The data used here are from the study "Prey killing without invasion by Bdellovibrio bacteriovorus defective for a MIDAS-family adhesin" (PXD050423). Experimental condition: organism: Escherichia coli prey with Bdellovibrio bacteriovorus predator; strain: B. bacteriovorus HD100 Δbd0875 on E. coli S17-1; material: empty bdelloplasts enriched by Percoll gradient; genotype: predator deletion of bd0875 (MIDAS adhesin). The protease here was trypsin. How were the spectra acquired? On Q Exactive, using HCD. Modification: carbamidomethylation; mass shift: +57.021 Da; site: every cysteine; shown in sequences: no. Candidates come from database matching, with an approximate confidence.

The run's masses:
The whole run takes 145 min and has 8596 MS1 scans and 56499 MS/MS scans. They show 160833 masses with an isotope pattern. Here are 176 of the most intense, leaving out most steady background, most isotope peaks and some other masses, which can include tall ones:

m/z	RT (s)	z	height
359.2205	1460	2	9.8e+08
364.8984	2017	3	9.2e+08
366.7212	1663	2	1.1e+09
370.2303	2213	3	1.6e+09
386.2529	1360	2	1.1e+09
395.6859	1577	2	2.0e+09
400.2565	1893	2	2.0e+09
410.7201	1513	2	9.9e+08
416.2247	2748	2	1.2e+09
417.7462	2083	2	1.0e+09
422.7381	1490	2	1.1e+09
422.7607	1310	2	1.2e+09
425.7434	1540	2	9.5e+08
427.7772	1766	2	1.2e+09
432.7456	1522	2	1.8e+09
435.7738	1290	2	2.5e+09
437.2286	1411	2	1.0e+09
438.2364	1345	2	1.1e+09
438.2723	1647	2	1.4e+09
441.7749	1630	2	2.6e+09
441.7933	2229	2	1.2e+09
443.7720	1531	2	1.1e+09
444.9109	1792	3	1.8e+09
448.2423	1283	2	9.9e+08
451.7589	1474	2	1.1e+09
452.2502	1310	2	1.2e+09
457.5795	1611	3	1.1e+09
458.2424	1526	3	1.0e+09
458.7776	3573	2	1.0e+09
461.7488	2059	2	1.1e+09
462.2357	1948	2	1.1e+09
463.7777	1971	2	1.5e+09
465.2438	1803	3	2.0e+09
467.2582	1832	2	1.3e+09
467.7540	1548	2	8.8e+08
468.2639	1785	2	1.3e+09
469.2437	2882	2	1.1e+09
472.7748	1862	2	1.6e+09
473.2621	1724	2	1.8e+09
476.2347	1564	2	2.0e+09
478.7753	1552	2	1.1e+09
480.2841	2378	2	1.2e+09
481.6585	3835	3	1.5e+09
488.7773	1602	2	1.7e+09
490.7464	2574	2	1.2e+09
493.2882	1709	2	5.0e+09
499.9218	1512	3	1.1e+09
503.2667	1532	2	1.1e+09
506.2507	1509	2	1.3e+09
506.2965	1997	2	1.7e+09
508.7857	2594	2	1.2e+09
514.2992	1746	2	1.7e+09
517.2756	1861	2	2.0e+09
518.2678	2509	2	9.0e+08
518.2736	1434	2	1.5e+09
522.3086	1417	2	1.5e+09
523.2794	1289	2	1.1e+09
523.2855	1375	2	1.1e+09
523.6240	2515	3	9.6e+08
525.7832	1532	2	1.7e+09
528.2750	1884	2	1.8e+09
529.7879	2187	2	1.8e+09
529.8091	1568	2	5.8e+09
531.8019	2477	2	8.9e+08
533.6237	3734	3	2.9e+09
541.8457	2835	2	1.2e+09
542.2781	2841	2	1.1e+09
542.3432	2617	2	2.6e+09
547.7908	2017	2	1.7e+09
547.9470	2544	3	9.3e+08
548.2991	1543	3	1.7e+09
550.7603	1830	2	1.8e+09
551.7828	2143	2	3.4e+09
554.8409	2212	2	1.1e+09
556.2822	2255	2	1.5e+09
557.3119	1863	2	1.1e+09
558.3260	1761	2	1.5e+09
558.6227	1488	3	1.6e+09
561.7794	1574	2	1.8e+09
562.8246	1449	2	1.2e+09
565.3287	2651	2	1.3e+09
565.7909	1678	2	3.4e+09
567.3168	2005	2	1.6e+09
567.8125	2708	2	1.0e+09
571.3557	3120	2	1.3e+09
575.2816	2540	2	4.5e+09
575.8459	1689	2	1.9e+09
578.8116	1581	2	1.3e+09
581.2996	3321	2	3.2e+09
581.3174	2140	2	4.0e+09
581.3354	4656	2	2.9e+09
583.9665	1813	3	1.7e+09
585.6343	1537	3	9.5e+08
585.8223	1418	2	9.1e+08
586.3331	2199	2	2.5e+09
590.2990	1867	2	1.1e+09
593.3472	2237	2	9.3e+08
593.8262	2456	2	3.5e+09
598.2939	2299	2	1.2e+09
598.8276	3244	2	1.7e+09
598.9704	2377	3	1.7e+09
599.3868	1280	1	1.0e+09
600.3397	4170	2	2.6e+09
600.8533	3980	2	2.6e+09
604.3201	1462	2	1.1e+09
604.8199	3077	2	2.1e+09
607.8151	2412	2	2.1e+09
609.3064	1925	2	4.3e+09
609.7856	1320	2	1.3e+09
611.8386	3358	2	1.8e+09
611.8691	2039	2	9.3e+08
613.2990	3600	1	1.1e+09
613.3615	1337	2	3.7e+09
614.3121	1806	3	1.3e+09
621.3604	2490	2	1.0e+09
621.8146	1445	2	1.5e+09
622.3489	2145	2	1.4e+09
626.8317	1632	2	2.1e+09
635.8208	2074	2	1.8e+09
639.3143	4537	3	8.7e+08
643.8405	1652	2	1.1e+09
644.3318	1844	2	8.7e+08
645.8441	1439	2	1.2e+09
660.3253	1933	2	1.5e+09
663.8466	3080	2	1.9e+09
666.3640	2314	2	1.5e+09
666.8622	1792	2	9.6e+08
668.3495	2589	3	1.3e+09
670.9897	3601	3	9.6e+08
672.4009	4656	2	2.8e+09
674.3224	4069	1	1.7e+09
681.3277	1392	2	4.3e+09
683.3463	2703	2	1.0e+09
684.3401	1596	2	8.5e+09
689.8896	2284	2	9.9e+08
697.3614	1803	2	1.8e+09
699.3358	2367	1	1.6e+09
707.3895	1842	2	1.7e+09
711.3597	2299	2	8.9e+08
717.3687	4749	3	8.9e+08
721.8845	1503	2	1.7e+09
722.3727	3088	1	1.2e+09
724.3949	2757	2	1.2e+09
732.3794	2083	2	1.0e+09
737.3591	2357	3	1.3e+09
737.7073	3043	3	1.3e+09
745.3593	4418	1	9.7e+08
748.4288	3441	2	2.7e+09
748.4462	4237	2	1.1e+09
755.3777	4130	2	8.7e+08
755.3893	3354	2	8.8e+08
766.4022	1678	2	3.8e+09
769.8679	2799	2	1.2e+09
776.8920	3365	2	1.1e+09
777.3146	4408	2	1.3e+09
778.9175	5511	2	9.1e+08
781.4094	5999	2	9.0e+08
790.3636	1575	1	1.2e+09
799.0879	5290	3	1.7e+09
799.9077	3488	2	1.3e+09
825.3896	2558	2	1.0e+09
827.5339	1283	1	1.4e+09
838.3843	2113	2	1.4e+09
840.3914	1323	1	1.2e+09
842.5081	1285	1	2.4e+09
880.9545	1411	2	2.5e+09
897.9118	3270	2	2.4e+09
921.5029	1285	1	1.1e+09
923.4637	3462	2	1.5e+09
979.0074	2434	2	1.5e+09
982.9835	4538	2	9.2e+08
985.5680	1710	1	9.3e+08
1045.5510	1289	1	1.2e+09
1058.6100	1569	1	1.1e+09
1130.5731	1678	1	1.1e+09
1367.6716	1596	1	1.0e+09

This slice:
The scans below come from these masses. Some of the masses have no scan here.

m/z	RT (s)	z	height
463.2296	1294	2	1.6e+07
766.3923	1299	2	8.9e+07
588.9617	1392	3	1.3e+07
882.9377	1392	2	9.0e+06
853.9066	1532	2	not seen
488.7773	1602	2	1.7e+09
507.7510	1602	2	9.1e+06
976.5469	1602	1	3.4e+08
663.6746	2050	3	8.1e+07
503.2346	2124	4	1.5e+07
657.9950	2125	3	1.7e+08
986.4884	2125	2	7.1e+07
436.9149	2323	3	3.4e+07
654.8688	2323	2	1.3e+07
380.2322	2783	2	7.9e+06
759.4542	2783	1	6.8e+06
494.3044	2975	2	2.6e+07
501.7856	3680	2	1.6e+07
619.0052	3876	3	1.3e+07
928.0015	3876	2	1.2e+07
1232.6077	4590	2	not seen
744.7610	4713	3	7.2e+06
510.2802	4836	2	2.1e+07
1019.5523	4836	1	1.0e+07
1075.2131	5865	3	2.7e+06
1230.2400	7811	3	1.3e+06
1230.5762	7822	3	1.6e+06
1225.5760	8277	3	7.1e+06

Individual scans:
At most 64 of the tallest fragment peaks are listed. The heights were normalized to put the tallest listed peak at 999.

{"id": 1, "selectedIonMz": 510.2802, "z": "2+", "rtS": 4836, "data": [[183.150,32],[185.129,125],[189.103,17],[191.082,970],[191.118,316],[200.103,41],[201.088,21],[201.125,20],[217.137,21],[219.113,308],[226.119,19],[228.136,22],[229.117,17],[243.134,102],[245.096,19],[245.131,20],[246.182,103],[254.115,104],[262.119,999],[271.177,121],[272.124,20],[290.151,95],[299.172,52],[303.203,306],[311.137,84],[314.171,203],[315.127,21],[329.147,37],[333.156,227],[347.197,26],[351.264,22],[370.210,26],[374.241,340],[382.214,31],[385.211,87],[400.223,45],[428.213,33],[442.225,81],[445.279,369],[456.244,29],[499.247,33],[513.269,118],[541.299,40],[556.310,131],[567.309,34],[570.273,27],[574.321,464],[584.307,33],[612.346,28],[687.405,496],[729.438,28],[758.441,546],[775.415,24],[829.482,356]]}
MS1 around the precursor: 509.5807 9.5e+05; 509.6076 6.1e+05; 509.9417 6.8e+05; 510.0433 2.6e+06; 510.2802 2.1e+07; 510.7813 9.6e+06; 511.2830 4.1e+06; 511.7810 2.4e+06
Top candidate: [+43.0058]-FAALEAAGVK
Posterior probability: 0.90
Runners-up: n/a
Assignments:
int(AL) 185.13
b(1) 191.08
int(AAG) 200.10
int(EA) 201.09
int(AGV) 228.14
int(LE) 243.13
y(2) 246.18
int(EAA-H2O) 254.12
b(2) 262.12
int(EAA) 272.12
int(AAGV) 299.17
y(3) 303.20
int(ALE) 314.17
int(EAAG) 329.15
b(3) 333.16
y(4) 374.24
int(AALE) 385.21
y(5) 445.28
y(6)-H2O 556.31
y(6) 574.32
y(7) 687.41
y(8) 758.44
y(9) 829.48

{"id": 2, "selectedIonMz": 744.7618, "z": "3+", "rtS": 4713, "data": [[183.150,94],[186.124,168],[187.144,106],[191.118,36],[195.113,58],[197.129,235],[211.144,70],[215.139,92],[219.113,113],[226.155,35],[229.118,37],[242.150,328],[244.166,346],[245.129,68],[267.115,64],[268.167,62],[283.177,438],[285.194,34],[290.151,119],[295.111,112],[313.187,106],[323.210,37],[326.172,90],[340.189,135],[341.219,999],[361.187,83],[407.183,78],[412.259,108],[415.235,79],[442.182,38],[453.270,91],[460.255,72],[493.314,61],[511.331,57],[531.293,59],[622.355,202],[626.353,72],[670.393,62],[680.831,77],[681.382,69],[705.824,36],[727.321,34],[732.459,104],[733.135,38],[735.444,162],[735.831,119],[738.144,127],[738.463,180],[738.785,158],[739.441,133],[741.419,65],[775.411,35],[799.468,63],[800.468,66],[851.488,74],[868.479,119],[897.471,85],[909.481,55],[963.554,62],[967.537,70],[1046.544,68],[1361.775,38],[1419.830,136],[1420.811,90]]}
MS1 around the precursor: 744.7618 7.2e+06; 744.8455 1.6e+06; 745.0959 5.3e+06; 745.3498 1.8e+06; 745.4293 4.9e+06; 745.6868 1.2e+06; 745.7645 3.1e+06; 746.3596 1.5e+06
Top candidate: AAVAFAPGKPLEIVEIDVAPPK
Posterior probability: 0.99
Runners-up: n/a
Assignments:
y(2)-H2O 226.16
b(3) 242.15
y(2) 244.17
int(VAP) 268.17
int(PGK) 283.18
a(4) 285.19
int(AFA) 290.15
b(4) 313.19
y(3)-H2O 323.21
int(PLE) 340.19
y(3) 341.22
y(4) 412.26
int(PLEI) 453.27
b(5) 460.26
int(PGKPL) 493.31
y(5) 511.33
b(6) 531.29
int(PGKPLE) 622.36
y(6) 626.35
int(PLEIVE) 681.38
y(7) 739.44
y(16)++ 851.49
y(8) 868.48
y(9) 967.54

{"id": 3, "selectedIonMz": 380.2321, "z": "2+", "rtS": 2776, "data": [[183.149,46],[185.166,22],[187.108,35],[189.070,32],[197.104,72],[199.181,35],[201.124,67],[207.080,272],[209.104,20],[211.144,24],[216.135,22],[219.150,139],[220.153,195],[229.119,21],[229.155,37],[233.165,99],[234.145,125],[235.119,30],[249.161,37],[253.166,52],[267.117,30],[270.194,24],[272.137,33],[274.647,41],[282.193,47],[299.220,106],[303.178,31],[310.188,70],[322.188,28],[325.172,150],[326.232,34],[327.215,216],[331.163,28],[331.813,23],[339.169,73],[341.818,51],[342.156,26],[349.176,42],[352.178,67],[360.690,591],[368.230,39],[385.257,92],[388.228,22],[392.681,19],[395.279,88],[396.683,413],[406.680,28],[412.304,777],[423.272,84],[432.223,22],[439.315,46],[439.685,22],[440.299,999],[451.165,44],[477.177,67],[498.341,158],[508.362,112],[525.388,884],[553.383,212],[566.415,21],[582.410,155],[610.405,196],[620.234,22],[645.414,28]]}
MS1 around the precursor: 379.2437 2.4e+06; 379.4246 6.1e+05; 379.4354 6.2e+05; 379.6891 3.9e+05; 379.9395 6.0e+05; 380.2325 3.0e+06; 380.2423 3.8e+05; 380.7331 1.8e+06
Top candidate: RGLLIGM
Posterior probability: 0.90
Runners-up: n/a
Assignments:
y(2)-H2O 189.07
b(2)-NH3 197.10
y(2) 207.08
a(3) 299.22
b(3)-NH3 310.19
b(3) 327.22
a(4) 412.30
b(4)-NH3 423.27
b(4) 440.30
a(5) 525.39
b(5) 553.38
a(6) 582.41
b(6) 610.41

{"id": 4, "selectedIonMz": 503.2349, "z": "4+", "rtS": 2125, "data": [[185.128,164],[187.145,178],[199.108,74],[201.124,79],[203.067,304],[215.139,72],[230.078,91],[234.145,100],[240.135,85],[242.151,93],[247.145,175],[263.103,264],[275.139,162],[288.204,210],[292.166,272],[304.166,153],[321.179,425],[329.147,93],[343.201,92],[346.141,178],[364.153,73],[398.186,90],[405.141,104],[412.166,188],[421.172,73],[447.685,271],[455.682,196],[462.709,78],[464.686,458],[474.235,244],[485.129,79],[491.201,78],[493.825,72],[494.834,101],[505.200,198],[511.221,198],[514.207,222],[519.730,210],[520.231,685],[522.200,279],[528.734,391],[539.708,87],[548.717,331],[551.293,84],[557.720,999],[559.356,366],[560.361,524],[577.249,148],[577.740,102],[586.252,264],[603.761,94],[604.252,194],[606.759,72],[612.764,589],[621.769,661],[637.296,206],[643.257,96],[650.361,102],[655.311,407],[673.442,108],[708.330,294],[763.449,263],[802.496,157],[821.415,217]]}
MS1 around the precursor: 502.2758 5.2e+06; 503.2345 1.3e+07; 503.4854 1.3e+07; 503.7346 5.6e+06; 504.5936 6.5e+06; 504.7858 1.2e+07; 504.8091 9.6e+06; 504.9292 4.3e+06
Top candidate: YKFDTIADNENLNISSK and a calcium ion in place of two protons (+37.947 Da), position not fixed by the fragments
Posterior probability: 0.40
Runners-up: n/a
Assignments:
y(2) 234.15
b(2)-NH3 275.14
b(2) 292.17
y(3) 321.18
int(FDT-H2O) 346.14
int(FDT) 364.15
y(8)-H2O++ 462.71
y(9)-H2O++ 519.73
y(9)++ 528.73
y(10)-H2O++ 577.25
y(10)-NH3++ 577.74
y(10)++ 586.25
y(11)-H2O++ 612.76
y(11)++ 621.77
b(5)-H2O 637.30
b(5) 655.31
b(7)-H2O 821.42

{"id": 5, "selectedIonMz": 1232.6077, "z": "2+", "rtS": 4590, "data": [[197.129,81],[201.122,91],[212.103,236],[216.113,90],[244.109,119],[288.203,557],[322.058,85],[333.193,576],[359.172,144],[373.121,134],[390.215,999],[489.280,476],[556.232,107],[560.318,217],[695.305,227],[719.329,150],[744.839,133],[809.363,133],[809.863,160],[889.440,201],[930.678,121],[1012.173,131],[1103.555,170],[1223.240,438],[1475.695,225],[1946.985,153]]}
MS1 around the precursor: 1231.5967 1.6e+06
Top candidate: LTPNFSTWRPCDQVEAAVGWK selected as M+2
Posterior probability: 0.90
Runners-up: n/a
Assignments:
b(2)-H2O 197.13
int(PN) 212.10
int(GW-CO) 216.11
int(GW) 244.11
y(2) 333.19
int(PNF) 359.17
y(3) 390.22
y(4) 489.28
y(5) 560.32
b(9) 1103.56
b(12) 1475.70

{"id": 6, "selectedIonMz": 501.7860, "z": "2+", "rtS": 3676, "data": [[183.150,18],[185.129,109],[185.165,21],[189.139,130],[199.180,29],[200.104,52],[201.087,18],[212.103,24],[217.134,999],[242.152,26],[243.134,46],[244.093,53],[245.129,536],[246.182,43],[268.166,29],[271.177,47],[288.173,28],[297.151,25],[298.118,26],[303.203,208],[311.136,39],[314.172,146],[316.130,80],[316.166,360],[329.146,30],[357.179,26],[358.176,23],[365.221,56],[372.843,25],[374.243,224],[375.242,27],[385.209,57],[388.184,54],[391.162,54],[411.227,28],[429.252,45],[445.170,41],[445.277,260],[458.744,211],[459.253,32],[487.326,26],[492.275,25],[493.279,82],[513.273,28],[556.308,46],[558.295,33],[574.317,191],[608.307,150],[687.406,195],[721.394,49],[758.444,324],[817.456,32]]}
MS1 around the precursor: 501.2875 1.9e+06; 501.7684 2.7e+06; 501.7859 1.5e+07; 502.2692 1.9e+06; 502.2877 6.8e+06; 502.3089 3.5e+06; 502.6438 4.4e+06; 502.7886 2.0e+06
Compared with scan 1, the neutral mass is about 16.99 Da lighter. The peaks in common include scan 1's y(2), y(3), y(4), y(5), y(6), y(7) and y(8). Moved by the same mass: scan 1's b(2) to 245.13, b(3) to 316.17.
Top candidate: [+26.0157]-FAALEAAGVK
Posterior probability: 0.90
Runners-up: n/a
Assignments:
int(AL) 185.13
int(AAG) 200.10
int(EA) 201.09
a(2) 217.13
int(LE) 243.13
b(2) 245.13
y(2) 246.18
a(3) 288.17
y(3) 303.20
int(ALE) 314.17
b(3) 316.17
int(EAAG) 329.15
y(4) 374.24
int(AALE) 385.21
b(4) 429.25
y(5) 445.28
parent-NH3++ 493.28
y(6)-H2O 556.31
b(5) 558.30
y(6) 574.32
y(7) 687.41
y(8) 758.44

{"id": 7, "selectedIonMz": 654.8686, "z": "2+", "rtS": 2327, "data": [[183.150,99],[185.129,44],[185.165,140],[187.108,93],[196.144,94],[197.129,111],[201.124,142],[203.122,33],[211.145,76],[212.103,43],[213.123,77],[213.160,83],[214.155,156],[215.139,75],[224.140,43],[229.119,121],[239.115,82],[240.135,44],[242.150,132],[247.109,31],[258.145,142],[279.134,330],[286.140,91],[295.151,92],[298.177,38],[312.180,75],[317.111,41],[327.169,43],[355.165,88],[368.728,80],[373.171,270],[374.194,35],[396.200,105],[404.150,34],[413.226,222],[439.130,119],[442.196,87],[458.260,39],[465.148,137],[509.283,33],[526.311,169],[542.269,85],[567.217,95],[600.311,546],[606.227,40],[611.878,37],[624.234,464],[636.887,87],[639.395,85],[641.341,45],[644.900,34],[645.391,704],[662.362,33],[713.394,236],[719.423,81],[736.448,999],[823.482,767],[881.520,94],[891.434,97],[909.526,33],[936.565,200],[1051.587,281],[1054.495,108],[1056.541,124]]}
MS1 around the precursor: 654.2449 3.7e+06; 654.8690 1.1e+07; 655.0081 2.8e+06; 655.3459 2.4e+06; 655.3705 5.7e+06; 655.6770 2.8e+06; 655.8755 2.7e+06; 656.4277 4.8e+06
Top candidate: SGLDLSPIITHR
Posterior probability: 0.99
Runners-up: n/a
Assignments:
int(PI-CO) 183.15
int(IT-H2O) 197.13
int(LS) 201.12
int(PI) 211.15
int(IT) 215.14
int(LD) 229.12
int(TH) 239.12
b(3)-H2O 240.14
b(3) 258.15
int(GLD) 286.14
y(2)-NH3 295.15
int(LSP) 298.18
y(2) 312.18
b(4)-H2O 355.17
y(6)++ 368.73
b(4) 373.17
y(3)-NH3 396.20
y(3) 413.23
y(4)-NH3 509.28
y(4) 526.31
y(5) 639.40
y(6)-NH3 719.42
y(6) 736.45
y(7) 823.48
y(8) 936.57
y(9) 1051.59

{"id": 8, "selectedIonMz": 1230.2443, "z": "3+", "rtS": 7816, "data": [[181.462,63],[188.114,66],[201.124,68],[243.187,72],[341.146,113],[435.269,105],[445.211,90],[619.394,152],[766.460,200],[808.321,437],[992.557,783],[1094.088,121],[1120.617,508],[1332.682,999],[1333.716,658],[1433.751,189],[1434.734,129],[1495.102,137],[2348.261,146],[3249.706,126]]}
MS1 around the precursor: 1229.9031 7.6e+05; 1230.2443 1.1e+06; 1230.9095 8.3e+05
Top candidate: SIPFTM[+15.9949]EADSLNCCVLGEDVTPDQPEFALFIR selected as M+1
Posterior probability: 0.85
Runners-up: n/a
Assignments:
b(2) 201.12
int(PDQ) 341.15
y(3) 435.27
int(PEFA) 445.21
y(5) 619.39
y(6) 766.46
y(8) 992.56
y(9) 1120.62
y(11) 1332.68
y(12) 1433.75

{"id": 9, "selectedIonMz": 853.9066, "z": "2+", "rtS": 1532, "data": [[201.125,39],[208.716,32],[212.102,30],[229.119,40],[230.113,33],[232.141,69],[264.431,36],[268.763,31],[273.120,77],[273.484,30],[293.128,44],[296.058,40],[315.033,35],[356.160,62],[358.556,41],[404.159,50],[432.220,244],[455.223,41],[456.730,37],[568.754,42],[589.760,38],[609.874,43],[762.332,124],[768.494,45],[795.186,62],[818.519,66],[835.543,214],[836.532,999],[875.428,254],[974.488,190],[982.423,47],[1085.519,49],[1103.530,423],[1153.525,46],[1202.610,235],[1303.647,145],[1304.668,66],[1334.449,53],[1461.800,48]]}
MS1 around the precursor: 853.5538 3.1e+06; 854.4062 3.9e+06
Top candidate: MSGQTVEVLNTDAEGR
Posterior probability: 0.99
Runners-up: n/a
Assignments:
int(TV) 201.13
int(QT-H2O) 212.10
int(VE) 229.12
int(QT) 230.11
y(2) 232.14
int(SGQ) 273.12
b(4) 404.16
y(4) 432.22
y(7) 762.33
y(8) 875.43
y(9) 974.49
y(10)-H2O 1085.52
y(10) 1103.53
y(11) 1202.61
y(12) 1303.65

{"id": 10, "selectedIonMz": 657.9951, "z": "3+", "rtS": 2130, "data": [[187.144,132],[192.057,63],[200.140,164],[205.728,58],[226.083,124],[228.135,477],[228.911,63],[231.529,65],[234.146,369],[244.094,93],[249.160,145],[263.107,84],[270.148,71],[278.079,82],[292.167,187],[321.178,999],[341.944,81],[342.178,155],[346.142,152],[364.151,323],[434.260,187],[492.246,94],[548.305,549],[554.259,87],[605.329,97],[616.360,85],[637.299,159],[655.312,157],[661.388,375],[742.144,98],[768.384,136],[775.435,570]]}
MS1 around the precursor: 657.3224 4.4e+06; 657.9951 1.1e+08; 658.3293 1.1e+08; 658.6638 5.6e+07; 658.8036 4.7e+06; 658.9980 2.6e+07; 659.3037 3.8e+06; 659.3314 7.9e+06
Top candidate: YKFDTIADNENLNISSK
Posterior probability: 0.99
Runners-up: n/a
Assignments:
int(NL-CO) 200.14
int(NE-H2O) 226.08
int(NL) 228.14
y(2) 234.15
int(NE) 244.09
b(2) 292.17
y(3) 321.18
int(NLN) 342.18
int(FDT-H2O) 346.14
int(FDT) 364.15
y(4) 434.26
int(KFDT) 492.25
y(5) 548.31
b(4) 554.26
b(5)-H2O 637.30
b(5) 655.31
y(6) 661.39
b(6) 768.38
y(7) 775.44

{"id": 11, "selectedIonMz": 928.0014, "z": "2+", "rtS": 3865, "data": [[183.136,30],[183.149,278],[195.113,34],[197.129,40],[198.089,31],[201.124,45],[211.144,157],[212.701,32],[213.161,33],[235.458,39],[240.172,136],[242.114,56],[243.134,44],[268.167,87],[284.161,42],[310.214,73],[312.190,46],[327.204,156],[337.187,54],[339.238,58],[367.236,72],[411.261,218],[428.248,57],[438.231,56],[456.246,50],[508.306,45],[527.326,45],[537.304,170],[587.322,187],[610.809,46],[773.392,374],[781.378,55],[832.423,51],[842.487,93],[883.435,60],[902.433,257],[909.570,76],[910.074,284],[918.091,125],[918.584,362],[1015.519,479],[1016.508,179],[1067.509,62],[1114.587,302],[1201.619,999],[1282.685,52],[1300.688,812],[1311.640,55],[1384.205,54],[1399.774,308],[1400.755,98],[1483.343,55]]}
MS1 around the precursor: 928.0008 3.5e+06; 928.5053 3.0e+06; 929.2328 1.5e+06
Top candidate: TSGPIVVSVLEGENAVQR
Posterior probability: 0.90
Runners-up: n/a
Assignments:
int(PI-CO) 183.15
int(PI) 211.14
int(IV) 213.16
int(SGP) 242.11
int(LE) 243.13
int(GPI) 268.17
int(PIV) 310.21
int(GPIV) 367.24
a(5) 428.25
b(5)-H2O 438.23
b(5) 456.25
b(6)-H2O 537.30
y(5) 587.32
y(7) 773.39
y(8) 902.43
y(9) 1015.52
y(10) 1114.59
y(11) 1201.62
y(12)-H2O 1282.69
y(12) 1300.69

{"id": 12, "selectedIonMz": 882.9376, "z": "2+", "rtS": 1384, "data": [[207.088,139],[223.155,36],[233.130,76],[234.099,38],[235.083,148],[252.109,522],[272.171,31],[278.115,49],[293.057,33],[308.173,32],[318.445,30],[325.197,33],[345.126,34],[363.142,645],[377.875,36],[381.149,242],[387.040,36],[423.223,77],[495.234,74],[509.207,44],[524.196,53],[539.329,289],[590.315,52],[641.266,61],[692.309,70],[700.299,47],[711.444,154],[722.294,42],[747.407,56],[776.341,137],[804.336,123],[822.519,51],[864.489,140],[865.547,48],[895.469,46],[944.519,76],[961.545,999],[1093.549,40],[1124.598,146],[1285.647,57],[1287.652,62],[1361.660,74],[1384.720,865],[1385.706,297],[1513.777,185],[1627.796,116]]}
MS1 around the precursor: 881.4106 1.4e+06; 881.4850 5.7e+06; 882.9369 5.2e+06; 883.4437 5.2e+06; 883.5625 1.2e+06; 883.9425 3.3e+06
Top candidate: HNEPYYPPVEPARPV
Posterior probability: 0.99
Runners-up: n/a
Assignments:
b(2)-H2O 234.10
b(2)-NH3 235.08
b(2) 252.11
int(PAR) 325.20
b(3)-H2O 363.14
b(3) 381.15
int(PPVE) 423.22
y(5) 539.33
b(5) 641.27
b(6) 804.34
y(8) 864.49
y(9)-NH3 944.52
y(9) 961.55
y(10) 1124.60
y(11) 1287.65
y(12) 1384.72
y(13) 1513.78
y(14) 1627.80

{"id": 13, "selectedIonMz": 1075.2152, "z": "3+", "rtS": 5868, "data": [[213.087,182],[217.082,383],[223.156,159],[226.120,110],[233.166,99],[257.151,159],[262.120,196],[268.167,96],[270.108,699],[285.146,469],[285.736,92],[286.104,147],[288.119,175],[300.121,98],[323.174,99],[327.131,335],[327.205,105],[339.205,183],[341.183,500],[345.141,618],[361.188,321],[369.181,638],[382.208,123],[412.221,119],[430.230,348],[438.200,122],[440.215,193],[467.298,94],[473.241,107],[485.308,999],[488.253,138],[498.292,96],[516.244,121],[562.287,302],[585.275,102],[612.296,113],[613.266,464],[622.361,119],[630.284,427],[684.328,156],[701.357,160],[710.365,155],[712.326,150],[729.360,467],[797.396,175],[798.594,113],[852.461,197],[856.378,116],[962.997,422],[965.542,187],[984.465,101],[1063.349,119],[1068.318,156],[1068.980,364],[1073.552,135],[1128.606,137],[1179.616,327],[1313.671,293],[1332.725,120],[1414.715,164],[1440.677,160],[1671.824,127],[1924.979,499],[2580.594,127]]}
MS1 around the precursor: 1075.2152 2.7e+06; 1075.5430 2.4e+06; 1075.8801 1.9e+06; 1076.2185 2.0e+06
Top candidate: SEAGLPDGVFNVLPGVGAETGQYLTEHPGIAK
Posterior probability: 0.90
Runners-up: n/a
Assignments:
b(2) 217.08
int(GLP) 268.17
b(3)-H2O 270.11
b(3) 288.12
b(4)-H2O 327.13
int(NVL) 327.21
int(AGLP) 339.21
b(4) 345.14
int(VFN) 361.19
int(PGVGA) 382.21
b(5)-H2O 440.22
y(5) 485.31
int(PDGVF) 516.24
y(6) 622.36
int(PDGVFN) 630.28
y(8) 852.46
y(19)++ 963.00
y(9) 965.54
y(10) 1128.61
y(12) 1313.67
y(16) 1671.82
y(19) 1924.98

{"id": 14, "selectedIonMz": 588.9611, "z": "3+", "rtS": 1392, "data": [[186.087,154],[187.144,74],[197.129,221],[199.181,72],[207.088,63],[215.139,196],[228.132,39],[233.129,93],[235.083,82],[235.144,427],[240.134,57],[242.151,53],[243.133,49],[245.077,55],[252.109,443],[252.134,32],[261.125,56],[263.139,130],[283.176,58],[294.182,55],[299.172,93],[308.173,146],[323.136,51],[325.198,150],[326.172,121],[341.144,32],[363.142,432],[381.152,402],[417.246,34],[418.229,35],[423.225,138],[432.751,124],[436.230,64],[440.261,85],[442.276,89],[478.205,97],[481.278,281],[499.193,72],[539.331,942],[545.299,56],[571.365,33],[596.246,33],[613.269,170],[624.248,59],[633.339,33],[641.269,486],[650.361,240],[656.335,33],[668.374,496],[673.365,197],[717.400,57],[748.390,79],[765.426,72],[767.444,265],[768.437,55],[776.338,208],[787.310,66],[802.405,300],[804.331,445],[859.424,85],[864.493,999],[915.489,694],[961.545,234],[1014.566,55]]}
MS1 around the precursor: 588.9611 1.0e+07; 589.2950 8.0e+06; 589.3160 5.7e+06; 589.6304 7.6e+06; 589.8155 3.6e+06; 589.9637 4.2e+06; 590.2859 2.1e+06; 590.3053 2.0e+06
The same neutral mass as scan 12, in a different charge state and at about the same time. Recurring here: scan 12's b(2), b(3), b(5), b(6), y(5), y(8) and y(9).
Top candidate: HNEPYYPPVEPARPV
Posterior probability: 0.99
Runners-up: n/a
Assignments:
y(2)-H2O 197.13
y(2) 215.14
int(PY-CO) 233.13
b(2)-NH3 235.08
b(2) 252.11
int(PY) 261.13
int(PPV) 294.18
int(NEP-H2O) 323.14
int(PAR) 325.20
int(PVE) 326.17
int(NEP) 341.14
b(3)-H2O 363.14
b(3) 381.15
int(PPVE) 423.23
y(8)++ 432.75
y(4) 442.28
b(4) 478.21
y(9)++ 481.28
y(5) 539.33
a(5) 613.27
b(5)-NH3 624.25
b(5) 641.27
y(6)-H2O 650.36
y(6) 668.37
y(13)-H2O++ 748.39
y(7) 767.44
a(6) 776.34
b(6)-NH3 787.31
b(6) 804.33
y(8) 864.49
y(9) 961.55

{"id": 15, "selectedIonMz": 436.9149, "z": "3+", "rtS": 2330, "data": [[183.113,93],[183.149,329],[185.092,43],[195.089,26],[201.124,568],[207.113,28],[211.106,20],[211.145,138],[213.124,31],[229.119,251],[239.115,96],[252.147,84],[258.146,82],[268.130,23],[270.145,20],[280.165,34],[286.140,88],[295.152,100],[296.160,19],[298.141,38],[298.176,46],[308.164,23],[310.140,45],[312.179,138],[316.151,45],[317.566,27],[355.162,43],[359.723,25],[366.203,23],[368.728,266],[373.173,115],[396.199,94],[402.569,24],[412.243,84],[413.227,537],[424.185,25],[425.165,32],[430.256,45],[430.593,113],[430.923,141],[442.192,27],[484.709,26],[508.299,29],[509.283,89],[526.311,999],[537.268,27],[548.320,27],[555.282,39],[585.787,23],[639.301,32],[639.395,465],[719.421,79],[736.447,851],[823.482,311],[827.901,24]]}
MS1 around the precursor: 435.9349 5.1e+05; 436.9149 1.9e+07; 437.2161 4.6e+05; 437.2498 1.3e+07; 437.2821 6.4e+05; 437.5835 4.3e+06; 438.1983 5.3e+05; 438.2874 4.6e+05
Same neutral mass as scan 7, in a different charge state and at about the same time. Shared peaks include that scan's b(4), y(2), y(3), y(4), y(5), y(6), y(6)++ and y(7).
Top candidate: SGLDLSPIITHR
Posterior probability: 0.99
Runners-up: n/a
Assignments:
int(LS-H2O) 183.11
int(PI-CO) 183.15
int(SP) 185.09
int(LS) 201.12
int(PI) 211.15
int(LD) 229.12
int(TH) 239.12
b(3) 258.15
int(LSP-H2O) 280.17
int(GLD) 286.14
y(2)-NH3 295.15
int(DLS-H2O) 298.14
int(LSP) 298.18
y(2) 312.18
int(DLS) 316.15
b(4)-H2O 355.16
y(6)-H2O++ 359.72
y(6)++ 368.73
b(4) 373.17
y(3)-NH3 396.20
y(7)++ 412.24
y(3) 413.23
y(4)-H2O 508.30
y(4)-NH3 509.28
y(4) 526.31
b(6)-H2O 555.28
y(5) 639.40
y(6)-NH3 719.42
y(6) 736.45
y(7) 823.48

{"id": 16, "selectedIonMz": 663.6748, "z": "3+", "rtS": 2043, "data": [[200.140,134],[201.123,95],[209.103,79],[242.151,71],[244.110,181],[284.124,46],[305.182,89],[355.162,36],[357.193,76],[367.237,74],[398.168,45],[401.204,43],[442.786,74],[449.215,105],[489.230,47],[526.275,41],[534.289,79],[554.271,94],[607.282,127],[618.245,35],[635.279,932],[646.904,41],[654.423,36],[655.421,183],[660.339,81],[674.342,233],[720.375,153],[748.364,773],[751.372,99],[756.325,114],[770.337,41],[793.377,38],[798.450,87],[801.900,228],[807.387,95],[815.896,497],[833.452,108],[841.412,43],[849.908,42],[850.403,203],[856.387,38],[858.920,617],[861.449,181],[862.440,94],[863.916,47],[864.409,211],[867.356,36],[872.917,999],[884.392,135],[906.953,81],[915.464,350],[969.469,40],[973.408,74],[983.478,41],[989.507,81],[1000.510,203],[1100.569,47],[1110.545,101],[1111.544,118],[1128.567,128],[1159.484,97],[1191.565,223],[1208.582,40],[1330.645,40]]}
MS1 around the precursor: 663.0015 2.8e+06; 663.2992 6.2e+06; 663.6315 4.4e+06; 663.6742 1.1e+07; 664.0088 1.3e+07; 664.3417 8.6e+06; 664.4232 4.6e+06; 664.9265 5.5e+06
Top candidate: RYEGEIIQSDRPGENIL
Posterior probability: 0.50
Runners-up: RYEGEILQSDRPGENIL [0.50]
These differ only by I and L, which have the same mass.
Assignments, assuming the first:
int(IQ) 242.15
int(PGE) 284.12
int(PGEN) 398.17
b(3) 449.22
a(5) 607.28
b(5) 635.28
b(11)++ 674.34
b(6) 748.36
b(13)++ 751.37
y(7) 798.45
b(14)-NH3++ 807.39
b(14)++ 815.90
a(7) 833.45
b(7) 861.45
b(15)-H2O++ 863.92
b(15)-NH3++ 864.41
b(15)++ 872.92
y(9)-NH3 983.48
b(8) 989.51
y(9) 1000.51
y(10)-NH3 1111.54
y(10) 1128.57
b(10) 1191.57
b(11)-NH3 1330.65

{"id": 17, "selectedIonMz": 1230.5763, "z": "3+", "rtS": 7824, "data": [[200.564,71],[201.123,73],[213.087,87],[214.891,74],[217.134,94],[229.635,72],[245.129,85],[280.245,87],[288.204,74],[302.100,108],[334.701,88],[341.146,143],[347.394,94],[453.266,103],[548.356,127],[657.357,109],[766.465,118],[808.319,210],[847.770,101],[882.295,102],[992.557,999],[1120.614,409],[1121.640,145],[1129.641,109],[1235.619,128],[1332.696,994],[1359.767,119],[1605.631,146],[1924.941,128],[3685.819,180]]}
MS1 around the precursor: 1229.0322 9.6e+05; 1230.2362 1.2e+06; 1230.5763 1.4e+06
Top candidate: SIPFTM[+15.9949]EADSLNCCVLGEDVTPDQPEFALFIR selected as M+2
Posterior probability: 0.85
Runners-up: n/a
Assignments:
b(2) 201.12
int(PD) 213.09
int(PF-CO) 217.13
int(PF) 245.13
y(2) 288.20
int(GED) 302.10
int(PDQ) 341.15
y(4) 548.36
y(6) 766.47
y(8) 992.56
y(9) 1120.61
y(11) 1332.70

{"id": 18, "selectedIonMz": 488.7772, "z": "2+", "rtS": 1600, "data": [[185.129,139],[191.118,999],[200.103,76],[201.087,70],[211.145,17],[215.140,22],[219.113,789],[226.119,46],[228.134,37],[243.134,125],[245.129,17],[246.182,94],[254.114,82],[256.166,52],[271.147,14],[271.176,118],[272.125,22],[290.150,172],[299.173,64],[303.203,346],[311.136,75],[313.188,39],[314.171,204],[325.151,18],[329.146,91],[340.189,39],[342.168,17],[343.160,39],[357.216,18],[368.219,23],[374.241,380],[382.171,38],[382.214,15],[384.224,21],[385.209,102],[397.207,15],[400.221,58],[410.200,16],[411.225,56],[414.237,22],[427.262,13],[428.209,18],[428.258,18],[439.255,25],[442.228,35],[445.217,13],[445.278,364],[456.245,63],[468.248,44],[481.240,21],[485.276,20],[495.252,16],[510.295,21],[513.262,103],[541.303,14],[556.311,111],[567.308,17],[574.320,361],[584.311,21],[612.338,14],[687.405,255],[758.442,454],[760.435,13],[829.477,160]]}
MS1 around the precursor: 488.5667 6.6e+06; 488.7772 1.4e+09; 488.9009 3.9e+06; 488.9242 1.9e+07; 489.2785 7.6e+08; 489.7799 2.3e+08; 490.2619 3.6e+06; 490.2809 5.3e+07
Relative to scan 6, this peptide measures about 26.02 Da lighter. Shared peaks include that scan's y(2), y(3), y(4), y(5), y(6), y(7) and y(8). Shifted by that mass: that scan's b(2) to 219.11, b(3) to 290.15.
Top candidate: FAALEAAGVK
Posterior probability: 0.99
Runners-up: n/a
Assignments:
int(AL) 185.13
a(2) 191.12
int(AAG) 200.10
int(EA) 201.09
int(LE-CO) 215.14
b(2) 219.11
int(AGV) 228.13
int(LE) 243.13
y(2) 246.18
int(EAA-H2O) 254.11
int(AAL) 256.17
int(EAA) 272.13
b(3) 290.15
int(AAGV) 299.17
y(3) 303.20
int(ALE) 314.17
int(EAAG) 329.15
y(4)-NH3 357.22
y(4) 374.24
int(AALE) 385.21
y(5) 445.28
y(6)-H2O 556.31
y(6) 574.32
y(7) 687.41
y(8) 758.44
y(9) 829.48

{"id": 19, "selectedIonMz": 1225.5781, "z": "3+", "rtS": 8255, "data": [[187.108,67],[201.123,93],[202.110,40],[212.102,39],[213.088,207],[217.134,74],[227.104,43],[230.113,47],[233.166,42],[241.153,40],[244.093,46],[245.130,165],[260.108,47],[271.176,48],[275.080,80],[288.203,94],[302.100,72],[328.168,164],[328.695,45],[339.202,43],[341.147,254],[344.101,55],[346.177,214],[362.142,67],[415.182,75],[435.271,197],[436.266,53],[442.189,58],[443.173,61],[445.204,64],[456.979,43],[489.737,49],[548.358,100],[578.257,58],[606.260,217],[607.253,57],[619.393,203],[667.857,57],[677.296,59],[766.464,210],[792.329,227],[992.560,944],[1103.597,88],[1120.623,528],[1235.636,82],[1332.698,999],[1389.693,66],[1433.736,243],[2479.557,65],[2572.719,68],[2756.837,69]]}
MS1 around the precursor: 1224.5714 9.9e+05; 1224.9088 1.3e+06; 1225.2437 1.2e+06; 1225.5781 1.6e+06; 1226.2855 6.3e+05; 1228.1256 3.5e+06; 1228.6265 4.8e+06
Top candidate: SIPFTMEADSLNCCVLGEDVTPDQPEFALFIR selected as M+3
Posterior probability: 0.85
Runners-up: n/a
Assignments:
b(2) 201.12
int(PD) 213.09
int(PF-CO) 217.13
int(PE) 227.10
int(DQ) 244.09
int(PF) 245.13
int(CV) 260.11
y(2)-NH3 271.18
int(NC) 275.08
y(2) 288.20
int(GED) 302.10
int(PFT-H2O) 328.17
int(PDQ) 341.15
int(PFT) 346.18
int(LGED) 415.18
y(3) 435.27
y(4) 548.36
int(PFTME) 606.26
y(5) 619.39
int(PFTMEA) 677.30
y(6) 766.46
y(8) 992.56
y(9)-NH3 1103.60
y(9) 1120.62
y(10) 1235.64
y(11) 1332.70
y(12) 1433.74

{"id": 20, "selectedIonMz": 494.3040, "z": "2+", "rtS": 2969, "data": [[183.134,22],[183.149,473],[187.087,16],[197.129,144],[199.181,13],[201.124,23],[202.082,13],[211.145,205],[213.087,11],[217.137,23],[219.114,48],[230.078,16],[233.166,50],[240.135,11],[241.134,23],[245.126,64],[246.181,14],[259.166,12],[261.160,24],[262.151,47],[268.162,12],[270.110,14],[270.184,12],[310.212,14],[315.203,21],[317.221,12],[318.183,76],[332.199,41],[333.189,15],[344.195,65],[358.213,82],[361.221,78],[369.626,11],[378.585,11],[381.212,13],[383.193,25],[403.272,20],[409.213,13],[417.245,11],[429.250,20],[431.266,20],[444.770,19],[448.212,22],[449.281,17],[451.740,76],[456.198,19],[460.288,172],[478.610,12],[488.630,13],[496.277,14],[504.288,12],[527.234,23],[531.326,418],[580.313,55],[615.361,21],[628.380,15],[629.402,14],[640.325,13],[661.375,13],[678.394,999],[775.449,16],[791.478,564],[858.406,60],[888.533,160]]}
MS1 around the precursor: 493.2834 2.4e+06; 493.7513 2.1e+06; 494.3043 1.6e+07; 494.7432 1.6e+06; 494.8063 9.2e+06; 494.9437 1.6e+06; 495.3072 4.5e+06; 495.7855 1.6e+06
Top candidate: VPLFAVVSR
Posterior probability: 0.99
Runners-up: n/a
Assignments:
int(PL-CO) 183.15
b(2) 197.13
int(PL) 211.15
int(FA) 219.11
int(LF-CO) 233.17
y(2)-NH3 245.13
int(LF) 261.16
y(2) 262.15
int(AVV) 270.18
b(3) 310.21
int(FAV) 318.18
int(LFA) 332.20
y(3)-NH3 344.20
int(PLF) 358.21
y(3) 361.22
int(PLFA) 429.25
int(LFAV) 431.27
y(8)++ 444.77
y(4) 460.29
y(5) 531.33
y(6) 678.39
y(7) 791.48
y(8) 888.53

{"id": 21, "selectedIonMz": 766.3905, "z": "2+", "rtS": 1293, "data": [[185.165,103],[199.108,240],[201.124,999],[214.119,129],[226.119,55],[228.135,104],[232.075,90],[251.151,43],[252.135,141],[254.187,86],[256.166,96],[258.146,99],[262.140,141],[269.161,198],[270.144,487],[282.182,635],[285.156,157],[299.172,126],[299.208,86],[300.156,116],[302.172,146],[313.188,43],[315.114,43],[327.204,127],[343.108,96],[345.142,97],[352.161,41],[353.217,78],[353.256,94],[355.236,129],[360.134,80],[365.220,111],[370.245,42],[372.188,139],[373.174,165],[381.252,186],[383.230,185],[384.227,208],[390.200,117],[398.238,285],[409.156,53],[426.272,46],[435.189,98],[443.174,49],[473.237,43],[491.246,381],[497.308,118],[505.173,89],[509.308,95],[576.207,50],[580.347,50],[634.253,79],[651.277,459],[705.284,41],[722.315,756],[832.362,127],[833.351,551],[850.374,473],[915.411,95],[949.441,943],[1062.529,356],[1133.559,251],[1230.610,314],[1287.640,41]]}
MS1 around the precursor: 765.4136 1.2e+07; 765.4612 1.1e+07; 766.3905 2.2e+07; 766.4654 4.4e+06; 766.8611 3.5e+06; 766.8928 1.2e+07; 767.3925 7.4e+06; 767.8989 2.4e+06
Top candidate: TVTPAIVQACTQDK
Posterior probability: 0.99
Runners-up: n/a
Assignments:
int(TP) 199.11
b(2) 201.12
int(VQ) 228.14
int(AC) 232.08
int(TPA-H2O) 252.14
y(2) 262.14
int(TPA) 270.14
int(PAI) 282.18
int(VQA) 299.17
b(3) 302.17
int(TQD) 345.14
int(QAC) 360.13
y(3)-H2O 372.19
y(3)-NH3 373.17
int(PAIV) 381.25
int(TPAI) 383.23
y(3) 390.20
y(4)-H2O 473.24
y(4) 491.25
int(CTQD) 505.17
int(PAIVQ) 509.31
int(PAIVQA) 580.35
y(5)-NH3 634.25
y(5) 651.28
y(6)-NH3 705.28
y(6) 722.32
y(7)-H2O 832.36
y(7)-NH3 833.35
y(7) 850.37
y(8) 949.44
y(9) 1062.53
y(10) 1133.56
y(11) 1230.61

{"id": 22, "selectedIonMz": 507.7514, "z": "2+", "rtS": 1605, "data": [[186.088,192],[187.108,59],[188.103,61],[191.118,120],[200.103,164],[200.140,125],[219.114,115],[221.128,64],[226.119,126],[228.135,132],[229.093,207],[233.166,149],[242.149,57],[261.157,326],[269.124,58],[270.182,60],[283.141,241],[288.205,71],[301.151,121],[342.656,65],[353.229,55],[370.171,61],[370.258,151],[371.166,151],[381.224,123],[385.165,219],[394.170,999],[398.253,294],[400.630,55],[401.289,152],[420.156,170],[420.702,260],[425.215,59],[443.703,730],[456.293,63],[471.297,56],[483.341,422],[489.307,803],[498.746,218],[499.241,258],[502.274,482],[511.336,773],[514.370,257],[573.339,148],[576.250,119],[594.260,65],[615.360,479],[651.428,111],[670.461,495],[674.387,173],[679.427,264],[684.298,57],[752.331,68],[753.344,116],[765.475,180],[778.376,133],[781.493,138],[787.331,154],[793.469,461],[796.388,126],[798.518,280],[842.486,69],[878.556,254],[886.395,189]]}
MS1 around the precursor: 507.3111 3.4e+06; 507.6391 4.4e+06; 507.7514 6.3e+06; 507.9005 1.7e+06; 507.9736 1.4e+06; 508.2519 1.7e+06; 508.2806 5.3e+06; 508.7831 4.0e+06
Top candidate: no peptide assigned

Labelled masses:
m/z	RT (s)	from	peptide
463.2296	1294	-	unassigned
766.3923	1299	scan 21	TVTPAIVQACTQDK
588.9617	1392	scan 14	HNEPYYPPVEPARPV
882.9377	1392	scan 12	HNEPYYPPVEPARPV
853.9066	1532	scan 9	MSGQTVEVLNTDAEGR
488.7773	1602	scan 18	FAALEAAGVK
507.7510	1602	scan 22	unassigned
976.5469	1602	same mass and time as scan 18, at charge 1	FAALEAAGVK
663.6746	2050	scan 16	RYEGEIIQSDRPGENIL (I or L uncertain)
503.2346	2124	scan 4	YKFDTIADNENLNISSK + a calcium ion in place of two protons (+37.947 Da) (site open) (only a guess)
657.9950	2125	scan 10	YKFDTIADNENLNISSK
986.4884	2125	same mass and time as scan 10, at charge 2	YKFDTIADNENLNISSK
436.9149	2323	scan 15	SGLDLSPIITHR
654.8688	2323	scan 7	SGLDLSPIITHR
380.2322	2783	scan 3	RGLLIGM
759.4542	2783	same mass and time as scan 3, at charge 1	RGLLIGM
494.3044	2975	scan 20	VPLFAVVSR
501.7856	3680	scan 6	[+26.0157]-FAALEAAGVK
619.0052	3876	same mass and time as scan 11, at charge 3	TSGPIVVSVLEGENAVQR
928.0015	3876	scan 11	TSGPIVVSVLEGENAVQR
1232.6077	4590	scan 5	LTPNFSTWRPCDQVEAAVGWK selected as M+2
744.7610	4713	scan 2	AAVAFAPGKPLEIVEIDVAPPK
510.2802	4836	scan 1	[+43.0058]-FAALEAAGVK
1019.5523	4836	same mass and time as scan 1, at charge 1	[+43.0058]-FAALEAAGVK
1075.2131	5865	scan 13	SEAGLPDGVFNVLPGVGAETGQYLTEHPGIAK
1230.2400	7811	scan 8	SIPFTM[+15.9949]EADSLNCCVLGEDVTPDQPEFALFIR selected as M+1
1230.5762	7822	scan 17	SIPFTM[+15.9949]EADSLNCCVLGEDVTPDQPEFALFIR selected as M+2
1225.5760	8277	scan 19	SIPFTMEADSLNCCVLGEDVTPDQPEFALFIR selected as M+3